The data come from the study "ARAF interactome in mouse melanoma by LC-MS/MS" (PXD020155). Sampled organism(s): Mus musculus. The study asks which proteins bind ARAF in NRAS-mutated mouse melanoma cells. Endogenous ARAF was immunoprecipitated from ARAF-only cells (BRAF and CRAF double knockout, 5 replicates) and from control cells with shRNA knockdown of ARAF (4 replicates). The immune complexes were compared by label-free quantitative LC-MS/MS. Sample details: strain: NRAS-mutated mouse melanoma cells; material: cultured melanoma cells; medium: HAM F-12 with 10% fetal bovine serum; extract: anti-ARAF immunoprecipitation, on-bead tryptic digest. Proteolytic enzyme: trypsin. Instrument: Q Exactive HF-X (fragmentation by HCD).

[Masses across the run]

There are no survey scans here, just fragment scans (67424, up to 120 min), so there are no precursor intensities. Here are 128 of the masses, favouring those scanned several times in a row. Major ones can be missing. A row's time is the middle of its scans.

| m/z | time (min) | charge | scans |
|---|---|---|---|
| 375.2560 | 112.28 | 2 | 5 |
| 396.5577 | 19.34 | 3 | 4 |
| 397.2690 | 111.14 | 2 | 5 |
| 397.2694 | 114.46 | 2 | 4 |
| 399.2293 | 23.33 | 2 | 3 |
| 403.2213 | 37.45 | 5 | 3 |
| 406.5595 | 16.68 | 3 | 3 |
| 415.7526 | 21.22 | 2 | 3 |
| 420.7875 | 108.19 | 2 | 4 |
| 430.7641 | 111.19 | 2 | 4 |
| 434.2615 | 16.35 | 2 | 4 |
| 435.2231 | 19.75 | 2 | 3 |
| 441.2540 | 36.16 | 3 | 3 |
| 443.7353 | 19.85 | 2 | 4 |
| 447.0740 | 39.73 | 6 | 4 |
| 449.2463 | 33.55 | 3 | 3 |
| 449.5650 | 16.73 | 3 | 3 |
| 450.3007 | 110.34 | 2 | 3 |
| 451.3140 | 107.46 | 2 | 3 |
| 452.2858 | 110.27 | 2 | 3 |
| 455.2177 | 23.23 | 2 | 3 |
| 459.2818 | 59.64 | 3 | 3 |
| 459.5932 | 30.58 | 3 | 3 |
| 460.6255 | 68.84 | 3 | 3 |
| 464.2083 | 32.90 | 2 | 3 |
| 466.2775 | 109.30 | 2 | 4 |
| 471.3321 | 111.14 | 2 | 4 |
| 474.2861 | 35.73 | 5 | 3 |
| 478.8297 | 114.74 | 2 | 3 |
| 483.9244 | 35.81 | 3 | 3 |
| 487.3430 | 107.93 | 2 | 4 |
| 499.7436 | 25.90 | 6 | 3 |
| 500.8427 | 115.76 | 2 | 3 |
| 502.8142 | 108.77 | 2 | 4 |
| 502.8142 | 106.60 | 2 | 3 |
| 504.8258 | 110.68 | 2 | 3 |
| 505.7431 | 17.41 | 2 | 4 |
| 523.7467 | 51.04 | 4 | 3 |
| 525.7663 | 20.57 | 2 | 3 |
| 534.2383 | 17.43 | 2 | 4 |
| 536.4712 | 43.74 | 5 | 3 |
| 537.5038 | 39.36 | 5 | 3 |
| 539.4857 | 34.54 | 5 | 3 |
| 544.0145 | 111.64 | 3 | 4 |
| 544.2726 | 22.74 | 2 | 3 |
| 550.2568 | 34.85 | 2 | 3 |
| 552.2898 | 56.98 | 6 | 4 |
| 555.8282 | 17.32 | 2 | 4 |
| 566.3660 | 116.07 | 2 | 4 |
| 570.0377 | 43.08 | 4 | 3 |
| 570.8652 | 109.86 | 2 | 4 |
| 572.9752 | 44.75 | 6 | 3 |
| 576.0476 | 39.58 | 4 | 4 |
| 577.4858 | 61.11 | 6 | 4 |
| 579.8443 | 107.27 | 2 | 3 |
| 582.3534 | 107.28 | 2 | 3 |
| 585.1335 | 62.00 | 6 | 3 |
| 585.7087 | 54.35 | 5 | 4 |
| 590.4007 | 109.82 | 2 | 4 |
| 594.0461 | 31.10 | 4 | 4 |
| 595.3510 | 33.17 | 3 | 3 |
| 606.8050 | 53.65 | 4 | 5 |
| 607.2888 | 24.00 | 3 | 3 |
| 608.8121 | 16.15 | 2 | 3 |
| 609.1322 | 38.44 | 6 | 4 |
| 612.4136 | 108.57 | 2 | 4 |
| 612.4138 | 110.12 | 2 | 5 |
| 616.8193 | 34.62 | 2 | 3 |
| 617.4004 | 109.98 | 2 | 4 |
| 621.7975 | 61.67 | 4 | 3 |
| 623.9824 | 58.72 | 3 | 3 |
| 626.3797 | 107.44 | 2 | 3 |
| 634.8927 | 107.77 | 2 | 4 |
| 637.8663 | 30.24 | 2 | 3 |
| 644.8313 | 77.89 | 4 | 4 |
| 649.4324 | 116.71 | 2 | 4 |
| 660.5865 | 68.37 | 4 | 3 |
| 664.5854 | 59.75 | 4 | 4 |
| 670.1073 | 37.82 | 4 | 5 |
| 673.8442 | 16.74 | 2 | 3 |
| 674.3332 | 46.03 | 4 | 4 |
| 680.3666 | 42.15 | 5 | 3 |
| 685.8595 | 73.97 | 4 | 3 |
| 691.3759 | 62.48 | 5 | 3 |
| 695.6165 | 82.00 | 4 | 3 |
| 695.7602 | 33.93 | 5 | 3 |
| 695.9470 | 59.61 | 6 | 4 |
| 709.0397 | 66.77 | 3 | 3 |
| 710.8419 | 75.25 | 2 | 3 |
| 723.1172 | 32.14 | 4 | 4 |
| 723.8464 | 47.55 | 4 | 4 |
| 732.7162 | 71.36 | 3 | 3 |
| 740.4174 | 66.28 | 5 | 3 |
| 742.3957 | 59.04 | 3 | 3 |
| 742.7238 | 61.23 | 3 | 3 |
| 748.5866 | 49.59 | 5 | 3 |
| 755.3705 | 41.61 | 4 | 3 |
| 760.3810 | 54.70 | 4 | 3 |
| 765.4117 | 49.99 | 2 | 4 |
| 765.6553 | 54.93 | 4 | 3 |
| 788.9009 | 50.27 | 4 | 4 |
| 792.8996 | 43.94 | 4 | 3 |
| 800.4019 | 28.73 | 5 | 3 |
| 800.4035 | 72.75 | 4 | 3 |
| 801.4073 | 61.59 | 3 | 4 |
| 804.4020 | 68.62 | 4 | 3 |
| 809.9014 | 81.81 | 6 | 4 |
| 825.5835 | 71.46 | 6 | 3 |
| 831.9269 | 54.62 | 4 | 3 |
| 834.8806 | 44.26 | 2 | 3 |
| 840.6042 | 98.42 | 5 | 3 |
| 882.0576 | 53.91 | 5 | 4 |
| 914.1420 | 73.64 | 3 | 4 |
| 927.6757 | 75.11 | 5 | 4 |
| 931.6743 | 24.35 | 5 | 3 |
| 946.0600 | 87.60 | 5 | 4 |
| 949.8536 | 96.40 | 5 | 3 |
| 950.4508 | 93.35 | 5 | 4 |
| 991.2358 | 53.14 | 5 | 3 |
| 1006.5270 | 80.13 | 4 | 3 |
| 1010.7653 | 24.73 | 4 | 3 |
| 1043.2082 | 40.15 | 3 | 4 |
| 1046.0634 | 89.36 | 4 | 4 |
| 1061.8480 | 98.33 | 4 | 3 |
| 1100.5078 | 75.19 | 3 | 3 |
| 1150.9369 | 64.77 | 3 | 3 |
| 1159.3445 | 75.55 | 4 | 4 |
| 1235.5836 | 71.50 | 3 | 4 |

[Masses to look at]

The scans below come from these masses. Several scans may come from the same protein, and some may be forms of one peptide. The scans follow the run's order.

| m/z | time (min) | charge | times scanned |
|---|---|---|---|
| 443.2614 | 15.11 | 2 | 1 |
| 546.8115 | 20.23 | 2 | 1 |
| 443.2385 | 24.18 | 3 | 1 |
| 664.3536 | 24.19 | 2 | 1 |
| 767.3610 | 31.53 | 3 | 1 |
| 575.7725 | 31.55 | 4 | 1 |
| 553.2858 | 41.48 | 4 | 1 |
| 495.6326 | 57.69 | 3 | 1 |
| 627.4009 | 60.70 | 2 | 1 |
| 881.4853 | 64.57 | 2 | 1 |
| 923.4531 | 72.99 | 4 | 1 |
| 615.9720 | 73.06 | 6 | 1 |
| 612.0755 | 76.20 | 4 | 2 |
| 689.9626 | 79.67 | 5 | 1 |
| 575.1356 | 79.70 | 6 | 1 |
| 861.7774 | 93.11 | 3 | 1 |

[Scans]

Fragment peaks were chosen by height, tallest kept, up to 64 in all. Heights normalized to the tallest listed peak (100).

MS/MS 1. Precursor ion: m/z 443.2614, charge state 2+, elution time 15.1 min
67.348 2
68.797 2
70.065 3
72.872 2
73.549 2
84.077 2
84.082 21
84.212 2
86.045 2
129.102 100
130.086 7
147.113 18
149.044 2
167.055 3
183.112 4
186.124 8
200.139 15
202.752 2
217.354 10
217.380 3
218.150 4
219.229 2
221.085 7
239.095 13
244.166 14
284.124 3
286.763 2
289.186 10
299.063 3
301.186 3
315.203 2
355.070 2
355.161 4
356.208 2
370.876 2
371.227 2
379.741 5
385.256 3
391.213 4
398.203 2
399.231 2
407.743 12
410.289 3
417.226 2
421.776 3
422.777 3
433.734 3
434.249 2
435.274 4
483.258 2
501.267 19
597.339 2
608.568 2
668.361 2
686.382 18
Peak annotations:
imm(P) 70.065
imm(K-NH3) 84.082
y1-H2O 129.102
y1-NH3 130.086
y1 147.113
b2-NH3 183.112
b2 200.139
y2 218.150
int. PDA 284.124
y3 289.186
int. PDAA 355.161
b4 385.256
int. GKPD 398.203
y8-NH3^2 399.231
y8^2 407.743
y5-H2O 483.258
y5 501.267
b6 597.339
y7 686.382
Likeliest peptide: AKGKPDAAK (confidence 0.99)

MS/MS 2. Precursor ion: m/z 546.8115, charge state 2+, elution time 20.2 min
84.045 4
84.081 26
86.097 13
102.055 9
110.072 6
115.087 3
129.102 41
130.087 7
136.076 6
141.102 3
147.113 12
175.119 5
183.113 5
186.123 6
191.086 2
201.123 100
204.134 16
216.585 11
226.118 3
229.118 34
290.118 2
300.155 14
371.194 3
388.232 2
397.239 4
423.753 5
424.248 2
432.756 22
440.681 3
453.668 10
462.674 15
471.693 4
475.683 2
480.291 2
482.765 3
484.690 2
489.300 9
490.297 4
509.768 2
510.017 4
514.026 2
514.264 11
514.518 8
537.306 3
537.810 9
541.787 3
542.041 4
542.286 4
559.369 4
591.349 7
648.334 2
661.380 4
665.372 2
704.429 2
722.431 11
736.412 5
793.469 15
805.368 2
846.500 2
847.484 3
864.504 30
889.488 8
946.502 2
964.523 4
Peak annotations:
imm(K-NH3) 84.081
imm(L/I) 86.097
y1-H2O 129.102
y1-NH3 130.087
imm(Y) 136.076
y1 147.113
y2-H2O 186.123
a2 201.123
y2 204.134
b2 229.118
b3 300.155
b4 371.194
y7^2 397.239
y8^2 432.756
y9^2 489.300
p-H2O^2 537.810
y5 559.369
y6 722.431
y7 793.469
y8-NH3 847.484
y8 864.504
b8 889.488
b9 946.502
Likeliest peptide: DIAAYRAKGK (confidence 0.99)

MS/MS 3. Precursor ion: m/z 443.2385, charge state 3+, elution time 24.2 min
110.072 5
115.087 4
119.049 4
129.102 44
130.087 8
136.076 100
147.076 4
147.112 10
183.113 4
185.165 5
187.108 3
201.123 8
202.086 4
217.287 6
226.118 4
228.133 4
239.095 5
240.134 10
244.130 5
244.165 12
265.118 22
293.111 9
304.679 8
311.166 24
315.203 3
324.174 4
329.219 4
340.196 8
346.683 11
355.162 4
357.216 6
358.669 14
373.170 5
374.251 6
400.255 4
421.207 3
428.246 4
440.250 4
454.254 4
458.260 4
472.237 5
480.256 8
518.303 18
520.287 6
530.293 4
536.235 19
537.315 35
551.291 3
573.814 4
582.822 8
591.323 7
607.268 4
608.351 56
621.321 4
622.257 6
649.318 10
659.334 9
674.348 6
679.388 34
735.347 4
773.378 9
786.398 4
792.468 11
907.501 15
Peak annotations:
y1-H2O 129.102
y1-NH3 130.087
imm(Y) 136.076
y1 147.112
y2-NH3 201.123
int. KD 244.130
a2 265.118
b2 293.111
y5^2 304.679
y6^2 340.196
int. EKD-H2O 355.162
int. EKD 373.170
y3 374.251
b3 421.207
y8^2 454.254
y9^2 518.303
y4-NH3 520.287
b4 536.235
y4 537.315
y10-H2O^2 573.814
y10^2 582.822
y5-NH3 591.323
y5 608.351
a5 621.321
b5 649.318
y6 679.388
b7-H2O 773.378
y7 792.468
y8 907.501
Likeliest peptide: YEKDIAAYRAK (confidence 0.99)

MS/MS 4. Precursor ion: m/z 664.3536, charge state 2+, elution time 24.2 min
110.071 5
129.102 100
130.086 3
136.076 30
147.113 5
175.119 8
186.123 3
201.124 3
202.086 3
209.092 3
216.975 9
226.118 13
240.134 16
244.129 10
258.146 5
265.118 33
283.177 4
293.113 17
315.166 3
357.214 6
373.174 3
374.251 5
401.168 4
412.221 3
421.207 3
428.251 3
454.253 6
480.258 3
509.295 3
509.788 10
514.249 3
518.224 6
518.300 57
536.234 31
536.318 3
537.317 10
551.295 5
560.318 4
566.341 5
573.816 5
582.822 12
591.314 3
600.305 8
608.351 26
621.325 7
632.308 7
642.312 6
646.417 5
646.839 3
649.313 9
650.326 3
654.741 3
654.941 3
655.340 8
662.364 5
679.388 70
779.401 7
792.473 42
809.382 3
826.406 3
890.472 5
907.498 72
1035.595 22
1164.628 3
Same neutral mass as scan 3, at another charge and at about the same time. Shared peaks include scan 3's y4, y5, y6, y7, y8, y8^2, y9^2 and y10^2.
Peak annotations:
y1-H2O 129.102
y1-NH3 130.086
imm(Y) 136.076
y1 147.113
y2-NH3 201.124
int. EK-H2O 240.134
int. KD 244.129
int. EK 258.146
a2 265.118
b2 293.113
int. KDI 357.214
int. EKD 373.174
y3 374.251
b3 421.207
int. KDIA 428.251
y8^2 454.253
y9-H2O^2 509.295
y9-NH3^2 509.788
b4-H2O 518.224
y9^2 518.300
b4 536.234
y4 537.317
y10-H2O^2 573.816
y10^2 582.822
y5 608.351
a5 621.325
b5 649.313
y6-NH3 662.364
y6 679.388
y7 792.473
y8-NH3 890.472
y8 907.498
y9 1035.595
y10 1164.628
Likeliest peptide: YEKDIAAYRAK (confidence 0.99)

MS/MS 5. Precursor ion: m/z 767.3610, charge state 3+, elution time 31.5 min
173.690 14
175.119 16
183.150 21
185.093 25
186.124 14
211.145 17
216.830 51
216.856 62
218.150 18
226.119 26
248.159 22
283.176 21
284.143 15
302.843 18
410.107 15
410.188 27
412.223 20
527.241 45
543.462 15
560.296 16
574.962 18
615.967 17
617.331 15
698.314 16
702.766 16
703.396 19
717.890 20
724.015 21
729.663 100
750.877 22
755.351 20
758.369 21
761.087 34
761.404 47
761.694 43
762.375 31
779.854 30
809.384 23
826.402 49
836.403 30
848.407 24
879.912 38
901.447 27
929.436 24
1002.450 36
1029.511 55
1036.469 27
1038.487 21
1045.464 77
Peak annotations:
a2 183.150
b2 211.145
y2 248.159
y21^3 729.663
p-NH3^3 761.694
y15^2 779.854
y16^2 836.403
y17^2 879.912
y8 901.447
y20-H2O^2 1036.469
y9 1038.487
y20^2 1045.464
Likeliest peptide: LPSEDSLSSASTSHSENSVHTK (confidence 0.90)

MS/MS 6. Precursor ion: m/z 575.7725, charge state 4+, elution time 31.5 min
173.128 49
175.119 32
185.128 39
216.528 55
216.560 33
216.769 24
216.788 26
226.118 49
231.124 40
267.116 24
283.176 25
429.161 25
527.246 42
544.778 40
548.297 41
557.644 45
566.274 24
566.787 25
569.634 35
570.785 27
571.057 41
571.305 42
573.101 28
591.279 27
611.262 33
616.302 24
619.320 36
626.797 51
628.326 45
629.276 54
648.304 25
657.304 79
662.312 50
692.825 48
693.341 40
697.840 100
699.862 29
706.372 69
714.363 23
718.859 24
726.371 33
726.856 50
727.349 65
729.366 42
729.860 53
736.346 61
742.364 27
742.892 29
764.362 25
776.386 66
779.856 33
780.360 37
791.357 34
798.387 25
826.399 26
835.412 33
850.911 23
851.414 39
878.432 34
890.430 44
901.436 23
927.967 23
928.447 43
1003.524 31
Peak annotations:
b6-H2O 611.262
b6 629.276
y12-H2O^2 648.304
y12^2 657.304
y13^2 692.825
a7 714.363
y14^2 736.346
b7 742.364
y15^2 779.856
y15^2 13C 780.360
y8 901.436
Likeliest peptide: LPSEDSLSSASTSHSENSVHTK (confidence 0.90)

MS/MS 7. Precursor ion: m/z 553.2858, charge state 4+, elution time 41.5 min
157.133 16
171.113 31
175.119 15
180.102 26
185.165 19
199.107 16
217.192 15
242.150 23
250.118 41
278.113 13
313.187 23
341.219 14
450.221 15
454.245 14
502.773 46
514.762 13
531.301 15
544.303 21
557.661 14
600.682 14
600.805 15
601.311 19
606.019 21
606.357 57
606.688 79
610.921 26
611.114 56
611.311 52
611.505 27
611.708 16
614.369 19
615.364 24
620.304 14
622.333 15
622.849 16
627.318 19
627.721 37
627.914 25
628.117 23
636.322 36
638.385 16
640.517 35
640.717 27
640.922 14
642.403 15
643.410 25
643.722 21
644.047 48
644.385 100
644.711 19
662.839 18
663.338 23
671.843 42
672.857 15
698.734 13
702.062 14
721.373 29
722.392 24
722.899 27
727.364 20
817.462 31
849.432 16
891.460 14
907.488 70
Peak annotations:
b2 242.150
b3 313.187
y8^2 514.762
y10^2 600.805
y10^2 13C 601.311
y11-H2O^2 627.318
y11^2 636.322
y12-H2O^2 662.839
y12-H2O^2 13C 663.338
y12^2 671.843
y13-NH3^2 727.364
y7 891.460
Likeliest peptide: LQALANEQAATAHEVEKMQK (confidence 0.90)

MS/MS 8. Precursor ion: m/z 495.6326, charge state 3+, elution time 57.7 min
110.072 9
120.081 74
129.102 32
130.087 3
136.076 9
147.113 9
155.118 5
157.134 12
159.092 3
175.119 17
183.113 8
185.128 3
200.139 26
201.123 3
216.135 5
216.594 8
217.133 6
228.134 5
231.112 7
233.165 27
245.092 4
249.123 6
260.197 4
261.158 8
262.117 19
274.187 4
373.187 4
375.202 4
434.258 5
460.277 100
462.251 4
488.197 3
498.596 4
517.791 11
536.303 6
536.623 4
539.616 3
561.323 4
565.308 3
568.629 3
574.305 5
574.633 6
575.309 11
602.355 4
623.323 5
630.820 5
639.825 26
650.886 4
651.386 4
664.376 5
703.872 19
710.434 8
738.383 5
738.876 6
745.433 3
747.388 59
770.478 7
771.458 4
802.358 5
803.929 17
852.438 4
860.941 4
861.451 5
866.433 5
Peak annotations:
imm(F) 120.081
y1-H2O 129.102
y1-NH3 130.087
y1 147.113
a2 157.134
b2 185.128
y2 260.197
y11^3 434.258
y10^2 602.355
y11^2 650.886
y11^2 13C 651.386
Likeliest peptide: AIPFQVAQKEILK (confidence 0.90)

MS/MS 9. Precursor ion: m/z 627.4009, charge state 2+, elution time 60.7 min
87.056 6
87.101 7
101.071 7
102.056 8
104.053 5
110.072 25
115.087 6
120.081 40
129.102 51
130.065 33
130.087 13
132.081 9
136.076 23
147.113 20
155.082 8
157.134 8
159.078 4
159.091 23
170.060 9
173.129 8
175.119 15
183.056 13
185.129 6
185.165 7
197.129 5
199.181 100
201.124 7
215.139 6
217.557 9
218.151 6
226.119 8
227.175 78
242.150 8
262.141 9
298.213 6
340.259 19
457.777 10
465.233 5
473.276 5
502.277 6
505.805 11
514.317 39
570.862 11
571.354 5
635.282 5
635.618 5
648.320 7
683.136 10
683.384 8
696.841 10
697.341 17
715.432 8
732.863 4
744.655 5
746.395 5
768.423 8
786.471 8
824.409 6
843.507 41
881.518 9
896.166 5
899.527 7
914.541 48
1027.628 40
Peak annotations:
y1-H2O 129.102
y1-NH3 130.087
y1 147.113
int. LA-CO 157.134
int. LA 185.129
a2 199.181
b2 227.175
int. LAG 242.150
y2 262.141
int. ILA 298.213
b3 340.259
y9^2 457.777
y10-NH3^2 505.805
y10^2 514.317
y11^2 570.862
y8 843.507
y9 914.541
y10 1027.628
Likeliest peptide: LILAGALRIADK (confidence 0.99)

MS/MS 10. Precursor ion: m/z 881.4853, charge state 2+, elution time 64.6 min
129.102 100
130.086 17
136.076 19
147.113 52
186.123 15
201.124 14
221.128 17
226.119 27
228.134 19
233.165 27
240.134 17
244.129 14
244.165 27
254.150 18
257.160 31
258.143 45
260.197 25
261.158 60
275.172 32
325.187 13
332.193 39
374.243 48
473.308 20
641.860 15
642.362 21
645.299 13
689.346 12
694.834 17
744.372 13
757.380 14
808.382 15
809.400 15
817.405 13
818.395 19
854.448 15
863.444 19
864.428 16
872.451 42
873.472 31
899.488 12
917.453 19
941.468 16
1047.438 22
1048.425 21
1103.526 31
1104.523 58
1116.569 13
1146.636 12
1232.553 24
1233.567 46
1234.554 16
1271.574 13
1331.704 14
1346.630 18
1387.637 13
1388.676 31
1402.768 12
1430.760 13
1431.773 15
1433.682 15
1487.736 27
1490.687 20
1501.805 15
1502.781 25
Peak annotations:
y1-H2O 129.102
y1-NH3 130.086
y1 147.113
a2 233.165
y2-NH3 244.129
b2 261.158
y3 332.193
b3 374.243
y9 899.488
b10 1146.636
b12 1331.704
b13 1430.760
b13 13C 1431.773
b14 1501.805
Likeliest peptide: IFIFDARPSVNAVANK (confidence 0.99)

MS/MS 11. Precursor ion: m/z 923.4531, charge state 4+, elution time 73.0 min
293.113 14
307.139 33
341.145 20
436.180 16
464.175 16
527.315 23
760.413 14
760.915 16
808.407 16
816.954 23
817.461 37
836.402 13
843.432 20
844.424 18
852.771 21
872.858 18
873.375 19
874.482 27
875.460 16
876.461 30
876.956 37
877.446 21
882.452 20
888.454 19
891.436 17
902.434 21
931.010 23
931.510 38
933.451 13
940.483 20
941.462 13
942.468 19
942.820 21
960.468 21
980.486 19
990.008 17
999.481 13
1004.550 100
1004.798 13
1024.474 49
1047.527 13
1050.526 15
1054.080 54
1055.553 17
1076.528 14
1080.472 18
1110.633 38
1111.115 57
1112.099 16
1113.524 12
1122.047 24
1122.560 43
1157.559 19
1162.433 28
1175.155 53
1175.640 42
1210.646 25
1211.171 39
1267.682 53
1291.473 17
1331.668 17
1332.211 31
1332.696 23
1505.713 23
Peak annotations:
a5 436.180
b5 464.175
y12^2 760.413
y12^2 13C 760.915
y13^2 816.954
y13^2 13C 817.461
y14^2 874.482
y15^2 931.010
y15^2 13C 931.510
y16^2 1004.550
y26^3 1047.527
y17^2 1054.080
y27^3 1076.528
y18^2 1110.633
y19^2 1175.155
y20^2 1210.646
y21^2 1267.682
Likeliest peptide: GGGYESEDAYQNAELVFLDIHNIHVMRESLRK (confidence 0.90)

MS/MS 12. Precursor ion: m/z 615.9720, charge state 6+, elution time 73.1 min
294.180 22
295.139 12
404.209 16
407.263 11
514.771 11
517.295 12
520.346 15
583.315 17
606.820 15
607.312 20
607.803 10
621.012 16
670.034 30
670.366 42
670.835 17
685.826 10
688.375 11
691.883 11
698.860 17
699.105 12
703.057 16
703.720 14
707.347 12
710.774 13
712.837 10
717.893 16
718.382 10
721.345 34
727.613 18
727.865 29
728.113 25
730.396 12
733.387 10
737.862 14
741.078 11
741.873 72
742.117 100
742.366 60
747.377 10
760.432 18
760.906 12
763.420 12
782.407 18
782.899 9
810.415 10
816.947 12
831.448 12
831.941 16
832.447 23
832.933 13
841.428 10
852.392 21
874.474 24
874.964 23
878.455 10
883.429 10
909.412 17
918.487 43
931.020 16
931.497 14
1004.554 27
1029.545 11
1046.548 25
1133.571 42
The same neutral mass as scan 11, at another charge and at about the same time. Shared peaks include scan 11's y13^2, y14^2, y15^2 and y16^2.
Peak annotations:
y14^3 583.315
y15^3 621.012
y16^3 670.034
y16^3 13C 670.366
y11^2 691.883
y17^3 703.057
y12^2 760.432
y13^2 816.947
y14^2 874.474
y15^2 931.020
y16^2 1004.554
Likeliest peptide: GGGYESEDAYQNAELVFLDIHNIHVMRESLRK (confidence 0.60) or another sequence or form (confidence 0.40)

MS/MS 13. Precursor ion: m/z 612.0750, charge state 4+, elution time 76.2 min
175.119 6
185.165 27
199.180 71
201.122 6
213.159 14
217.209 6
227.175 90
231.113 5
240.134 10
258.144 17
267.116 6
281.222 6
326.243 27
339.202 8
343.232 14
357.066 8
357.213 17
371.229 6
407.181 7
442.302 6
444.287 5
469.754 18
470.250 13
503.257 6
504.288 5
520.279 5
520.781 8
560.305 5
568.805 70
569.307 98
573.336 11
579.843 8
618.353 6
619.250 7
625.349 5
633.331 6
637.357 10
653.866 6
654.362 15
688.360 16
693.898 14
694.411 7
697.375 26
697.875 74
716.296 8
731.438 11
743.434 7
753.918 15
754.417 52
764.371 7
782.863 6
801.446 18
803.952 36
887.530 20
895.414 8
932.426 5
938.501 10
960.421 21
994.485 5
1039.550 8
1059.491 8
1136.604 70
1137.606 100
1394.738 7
Peak annotations:
y2-H2O 258.144
y3-H2O 357.213
b7^2 407.181
y11^2 579.843
y5 618.353
b5 619.250
y12^2 637.357
y13^2 693.898
b6 716.296
y6 731.438
y14^2 743.434
y8 887.530
a8 932.426
b8 960.421
b9 1059.491
Likeliest peptide: SMERDPPFVLDASLGVISRVEK (confidence 0.90)
Probably mixed in: LLVISGIPTHLDEAVVR, 3+, precursor 611.36. Ions: y1 175.119, b2 227.175, b3 326.243, y5 573.336, y6 688.360, y7 801.446, y8 938.501, y9 1039.550, y10 1136.604

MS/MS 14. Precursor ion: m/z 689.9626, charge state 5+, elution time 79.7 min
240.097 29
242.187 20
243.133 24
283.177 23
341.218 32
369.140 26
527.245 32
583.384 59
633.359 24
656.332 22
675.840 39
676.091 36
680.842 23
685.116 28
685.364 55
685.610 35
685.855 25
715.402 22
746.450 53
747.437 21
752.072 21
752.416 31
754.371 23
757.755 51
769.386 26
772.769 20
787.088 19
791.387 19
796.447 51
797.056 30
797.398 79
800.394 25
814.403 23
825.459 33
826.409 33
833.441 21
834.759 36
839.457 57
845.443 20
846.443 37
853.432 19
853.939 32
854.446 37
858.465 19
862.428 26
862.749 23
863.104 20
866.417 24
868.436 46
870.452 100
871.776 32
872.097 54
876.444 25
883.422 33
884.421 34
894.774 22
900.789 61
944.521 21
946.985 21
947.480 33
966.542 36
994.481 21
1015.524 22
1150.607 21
Peak annotations:
b2 242.187
b5 583.384
b17^3 685.364
b6 746.450
y19^3 797.056
y13^2 797.398
y6 825.459
y20^3 834.759
y14-NH3^2 845.443
y14^2 853.939
y14^2 13C 854.446
y21^3 868.436
b14^2 870.452
y22^3 900.789
y7-H2O 944.521
y15^2 946.985
y15^2 13C 947.480
y16^2 1015.524
y9 1150.607
Likeliest peptide: LKEIVYPTIEETHWLSNLESTHWLEHIK (confidence 0.90)

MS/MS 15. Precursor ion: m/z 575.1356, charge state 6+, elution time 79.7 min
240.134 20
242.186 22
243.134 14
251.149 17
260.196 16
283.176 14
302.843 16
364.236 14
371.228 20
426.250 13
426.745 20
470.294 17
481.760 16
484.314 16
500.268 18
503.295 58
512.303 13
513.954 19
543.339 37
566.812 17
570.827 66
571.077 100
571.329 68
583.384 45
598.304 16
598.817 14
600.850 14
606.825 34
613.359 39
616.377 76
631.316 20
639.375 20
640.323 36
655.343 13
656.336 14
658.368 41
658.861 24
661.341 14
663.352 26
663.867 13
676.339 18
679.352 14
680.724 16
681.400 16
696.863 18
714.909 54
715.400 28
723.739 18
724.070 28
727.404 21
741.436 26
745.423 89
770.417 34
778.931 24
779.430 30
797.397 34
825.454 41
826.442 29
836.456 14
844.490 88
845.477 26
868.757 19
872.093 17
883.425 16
Same neutral mass as scan 14, in a different charge state and at about the same time. The peaks in common include scan 14's b2, b5, y6 and y13^2.
Peak annotations:
b2 242.186
y2 260.196
b3 371.228
y7^2 481.760
b4 484.314
b5 583.384
y10-H2O^2 631.316
y5 639.375
y10^2 640.323
b11^2 658.368
y11^2 696.863
y13^2 797.397
y6 825.454
Likeliest peptide: LKEIVYPTIEETHWLSNLESTHWLEHIK (confidence 0.90)

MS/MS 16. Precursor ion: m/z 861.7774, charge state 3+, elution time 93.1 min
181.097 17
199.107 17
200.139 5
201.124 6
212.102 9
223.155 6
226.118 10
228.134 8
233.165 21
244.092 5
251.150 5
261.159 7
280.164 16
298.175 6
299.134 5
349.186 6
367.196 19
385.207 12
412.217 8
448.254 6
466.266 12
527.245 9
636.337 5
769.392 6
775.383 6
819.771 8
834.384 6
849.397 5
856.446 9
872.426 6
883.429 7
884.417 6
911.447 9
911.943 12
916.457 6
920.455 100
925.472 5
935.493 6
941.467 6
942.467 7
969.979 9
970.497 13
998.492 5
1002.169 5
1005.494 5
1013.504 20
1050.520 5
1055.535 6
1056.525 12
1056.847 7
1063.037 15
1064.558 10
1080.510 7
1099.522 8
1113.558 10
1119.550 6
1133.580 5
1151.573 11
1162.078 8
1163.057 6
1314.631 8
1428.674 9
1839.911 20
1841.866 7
Peak annotations:
int. PT-H2O 181.097
int. PT 199.107
int. NL-CO 200.139
int. TV 201.124
int. NL 228.134
a2 233.165
b2 261.159
int. PTV-H2O 280.164
int. PTV 298.175
int. PSN 299.134
int. PTVS 385.207
int. PSNL 412.217
y5 636.337
y15-H2O^2 911.447
y15-NH3^2 911.943
y15^2 920.455
y7 935.493
y16^2 969.979
y17^2 1013.504
y18^2 1063.037
y8 1064.558
y19^2 1113.558
y9-H2O 1133.580
y9 1151.573
y20^2 1162.078
y10 1314.631
y11 1428.674
y15 1839.911
Likeliest peptide: LFPTVSVPSNLNYSEWLRGFEK (confidence 0.99)

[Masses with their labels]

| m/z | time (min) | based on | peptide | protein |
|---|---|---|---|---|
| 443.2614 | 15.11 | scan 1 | AKGKPDAAK | Hmgb1 |
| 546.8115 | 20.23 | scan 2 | DIAAYRAKGK | Hmgb1 (or a close relative) |
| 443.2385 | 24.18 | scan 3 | YEKDIAAYRAK | Hmgb1 (or a close relative) |
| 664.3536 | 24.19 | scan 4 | YEKDIAAYRAK | Hmgb1 (or a close relative) |
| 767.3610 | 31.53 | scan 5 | LPSEDSLSSASTSHSENSVHTK | Mtmr2 |
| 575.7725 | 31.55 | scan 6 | LPSEDSLSSASTSHSENSVHTK | Mtmr2 |
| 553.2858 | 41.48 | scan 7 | LQALANEQAATAHEVEKMQK | a variant or close relative of Ktn1 |
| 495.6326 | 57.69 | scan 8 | AIPFQVAQKEILK | Aen |
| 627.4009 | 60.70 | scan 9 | LILAGALRIADK | Mtmr2 |
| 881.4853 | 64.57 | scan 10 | IFIFDARPSVNAVANK | Mtmr2 |
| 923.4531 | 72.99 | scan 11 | GGGYESEDAYQNAELVFLDIHNIHVMRESLRK | Mtmr2 |
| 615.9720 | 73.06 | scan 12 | GGGYESEDAYQNAELVFLDIHNIHVMRESLRK (uncertain) | Mtmr2, if the peptide is right |
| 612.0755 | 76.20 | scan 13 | SMERDPPFVLDASLGVISRVEK | Mtmr2 |
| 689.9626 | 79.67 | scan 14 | LKEIVYPTIEETHWLSNLESTHWLEHIK | Mtmr2 |
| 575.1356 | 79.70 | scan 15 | LKEIVYPTIEETHWLSNLESTHWLEHIK | Mtmr2 |
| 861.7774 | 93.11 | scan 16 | LFPTVSVPSNLNYSEWLRGFEK | Ktn1 |

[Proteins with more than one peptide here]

- Scans 1, 2, 3 and 4: 3 peptides of High mobility group protein B1 (Hmgb1, P63158). These scans cover residues 155-172 of its 215 residues. 2 of the peptides could also come from a close relative.
- Scans 5, 6, 9, 10, 11, 13, 14 and 15: 6 peptides of Phosphatidylinositol-3,5-bisphosphate 3-phosphatase MTMR2 (Mtmr2, Q9Z2D1). These scans cover residues 19-40, 116-137, 316-331 and 334-405 of its 643 residues. Scan 12 may belong here too.
- Scans 7 and 16: 2 peptides of Kinectin (Ktn1, Q61595) or of its close relatives.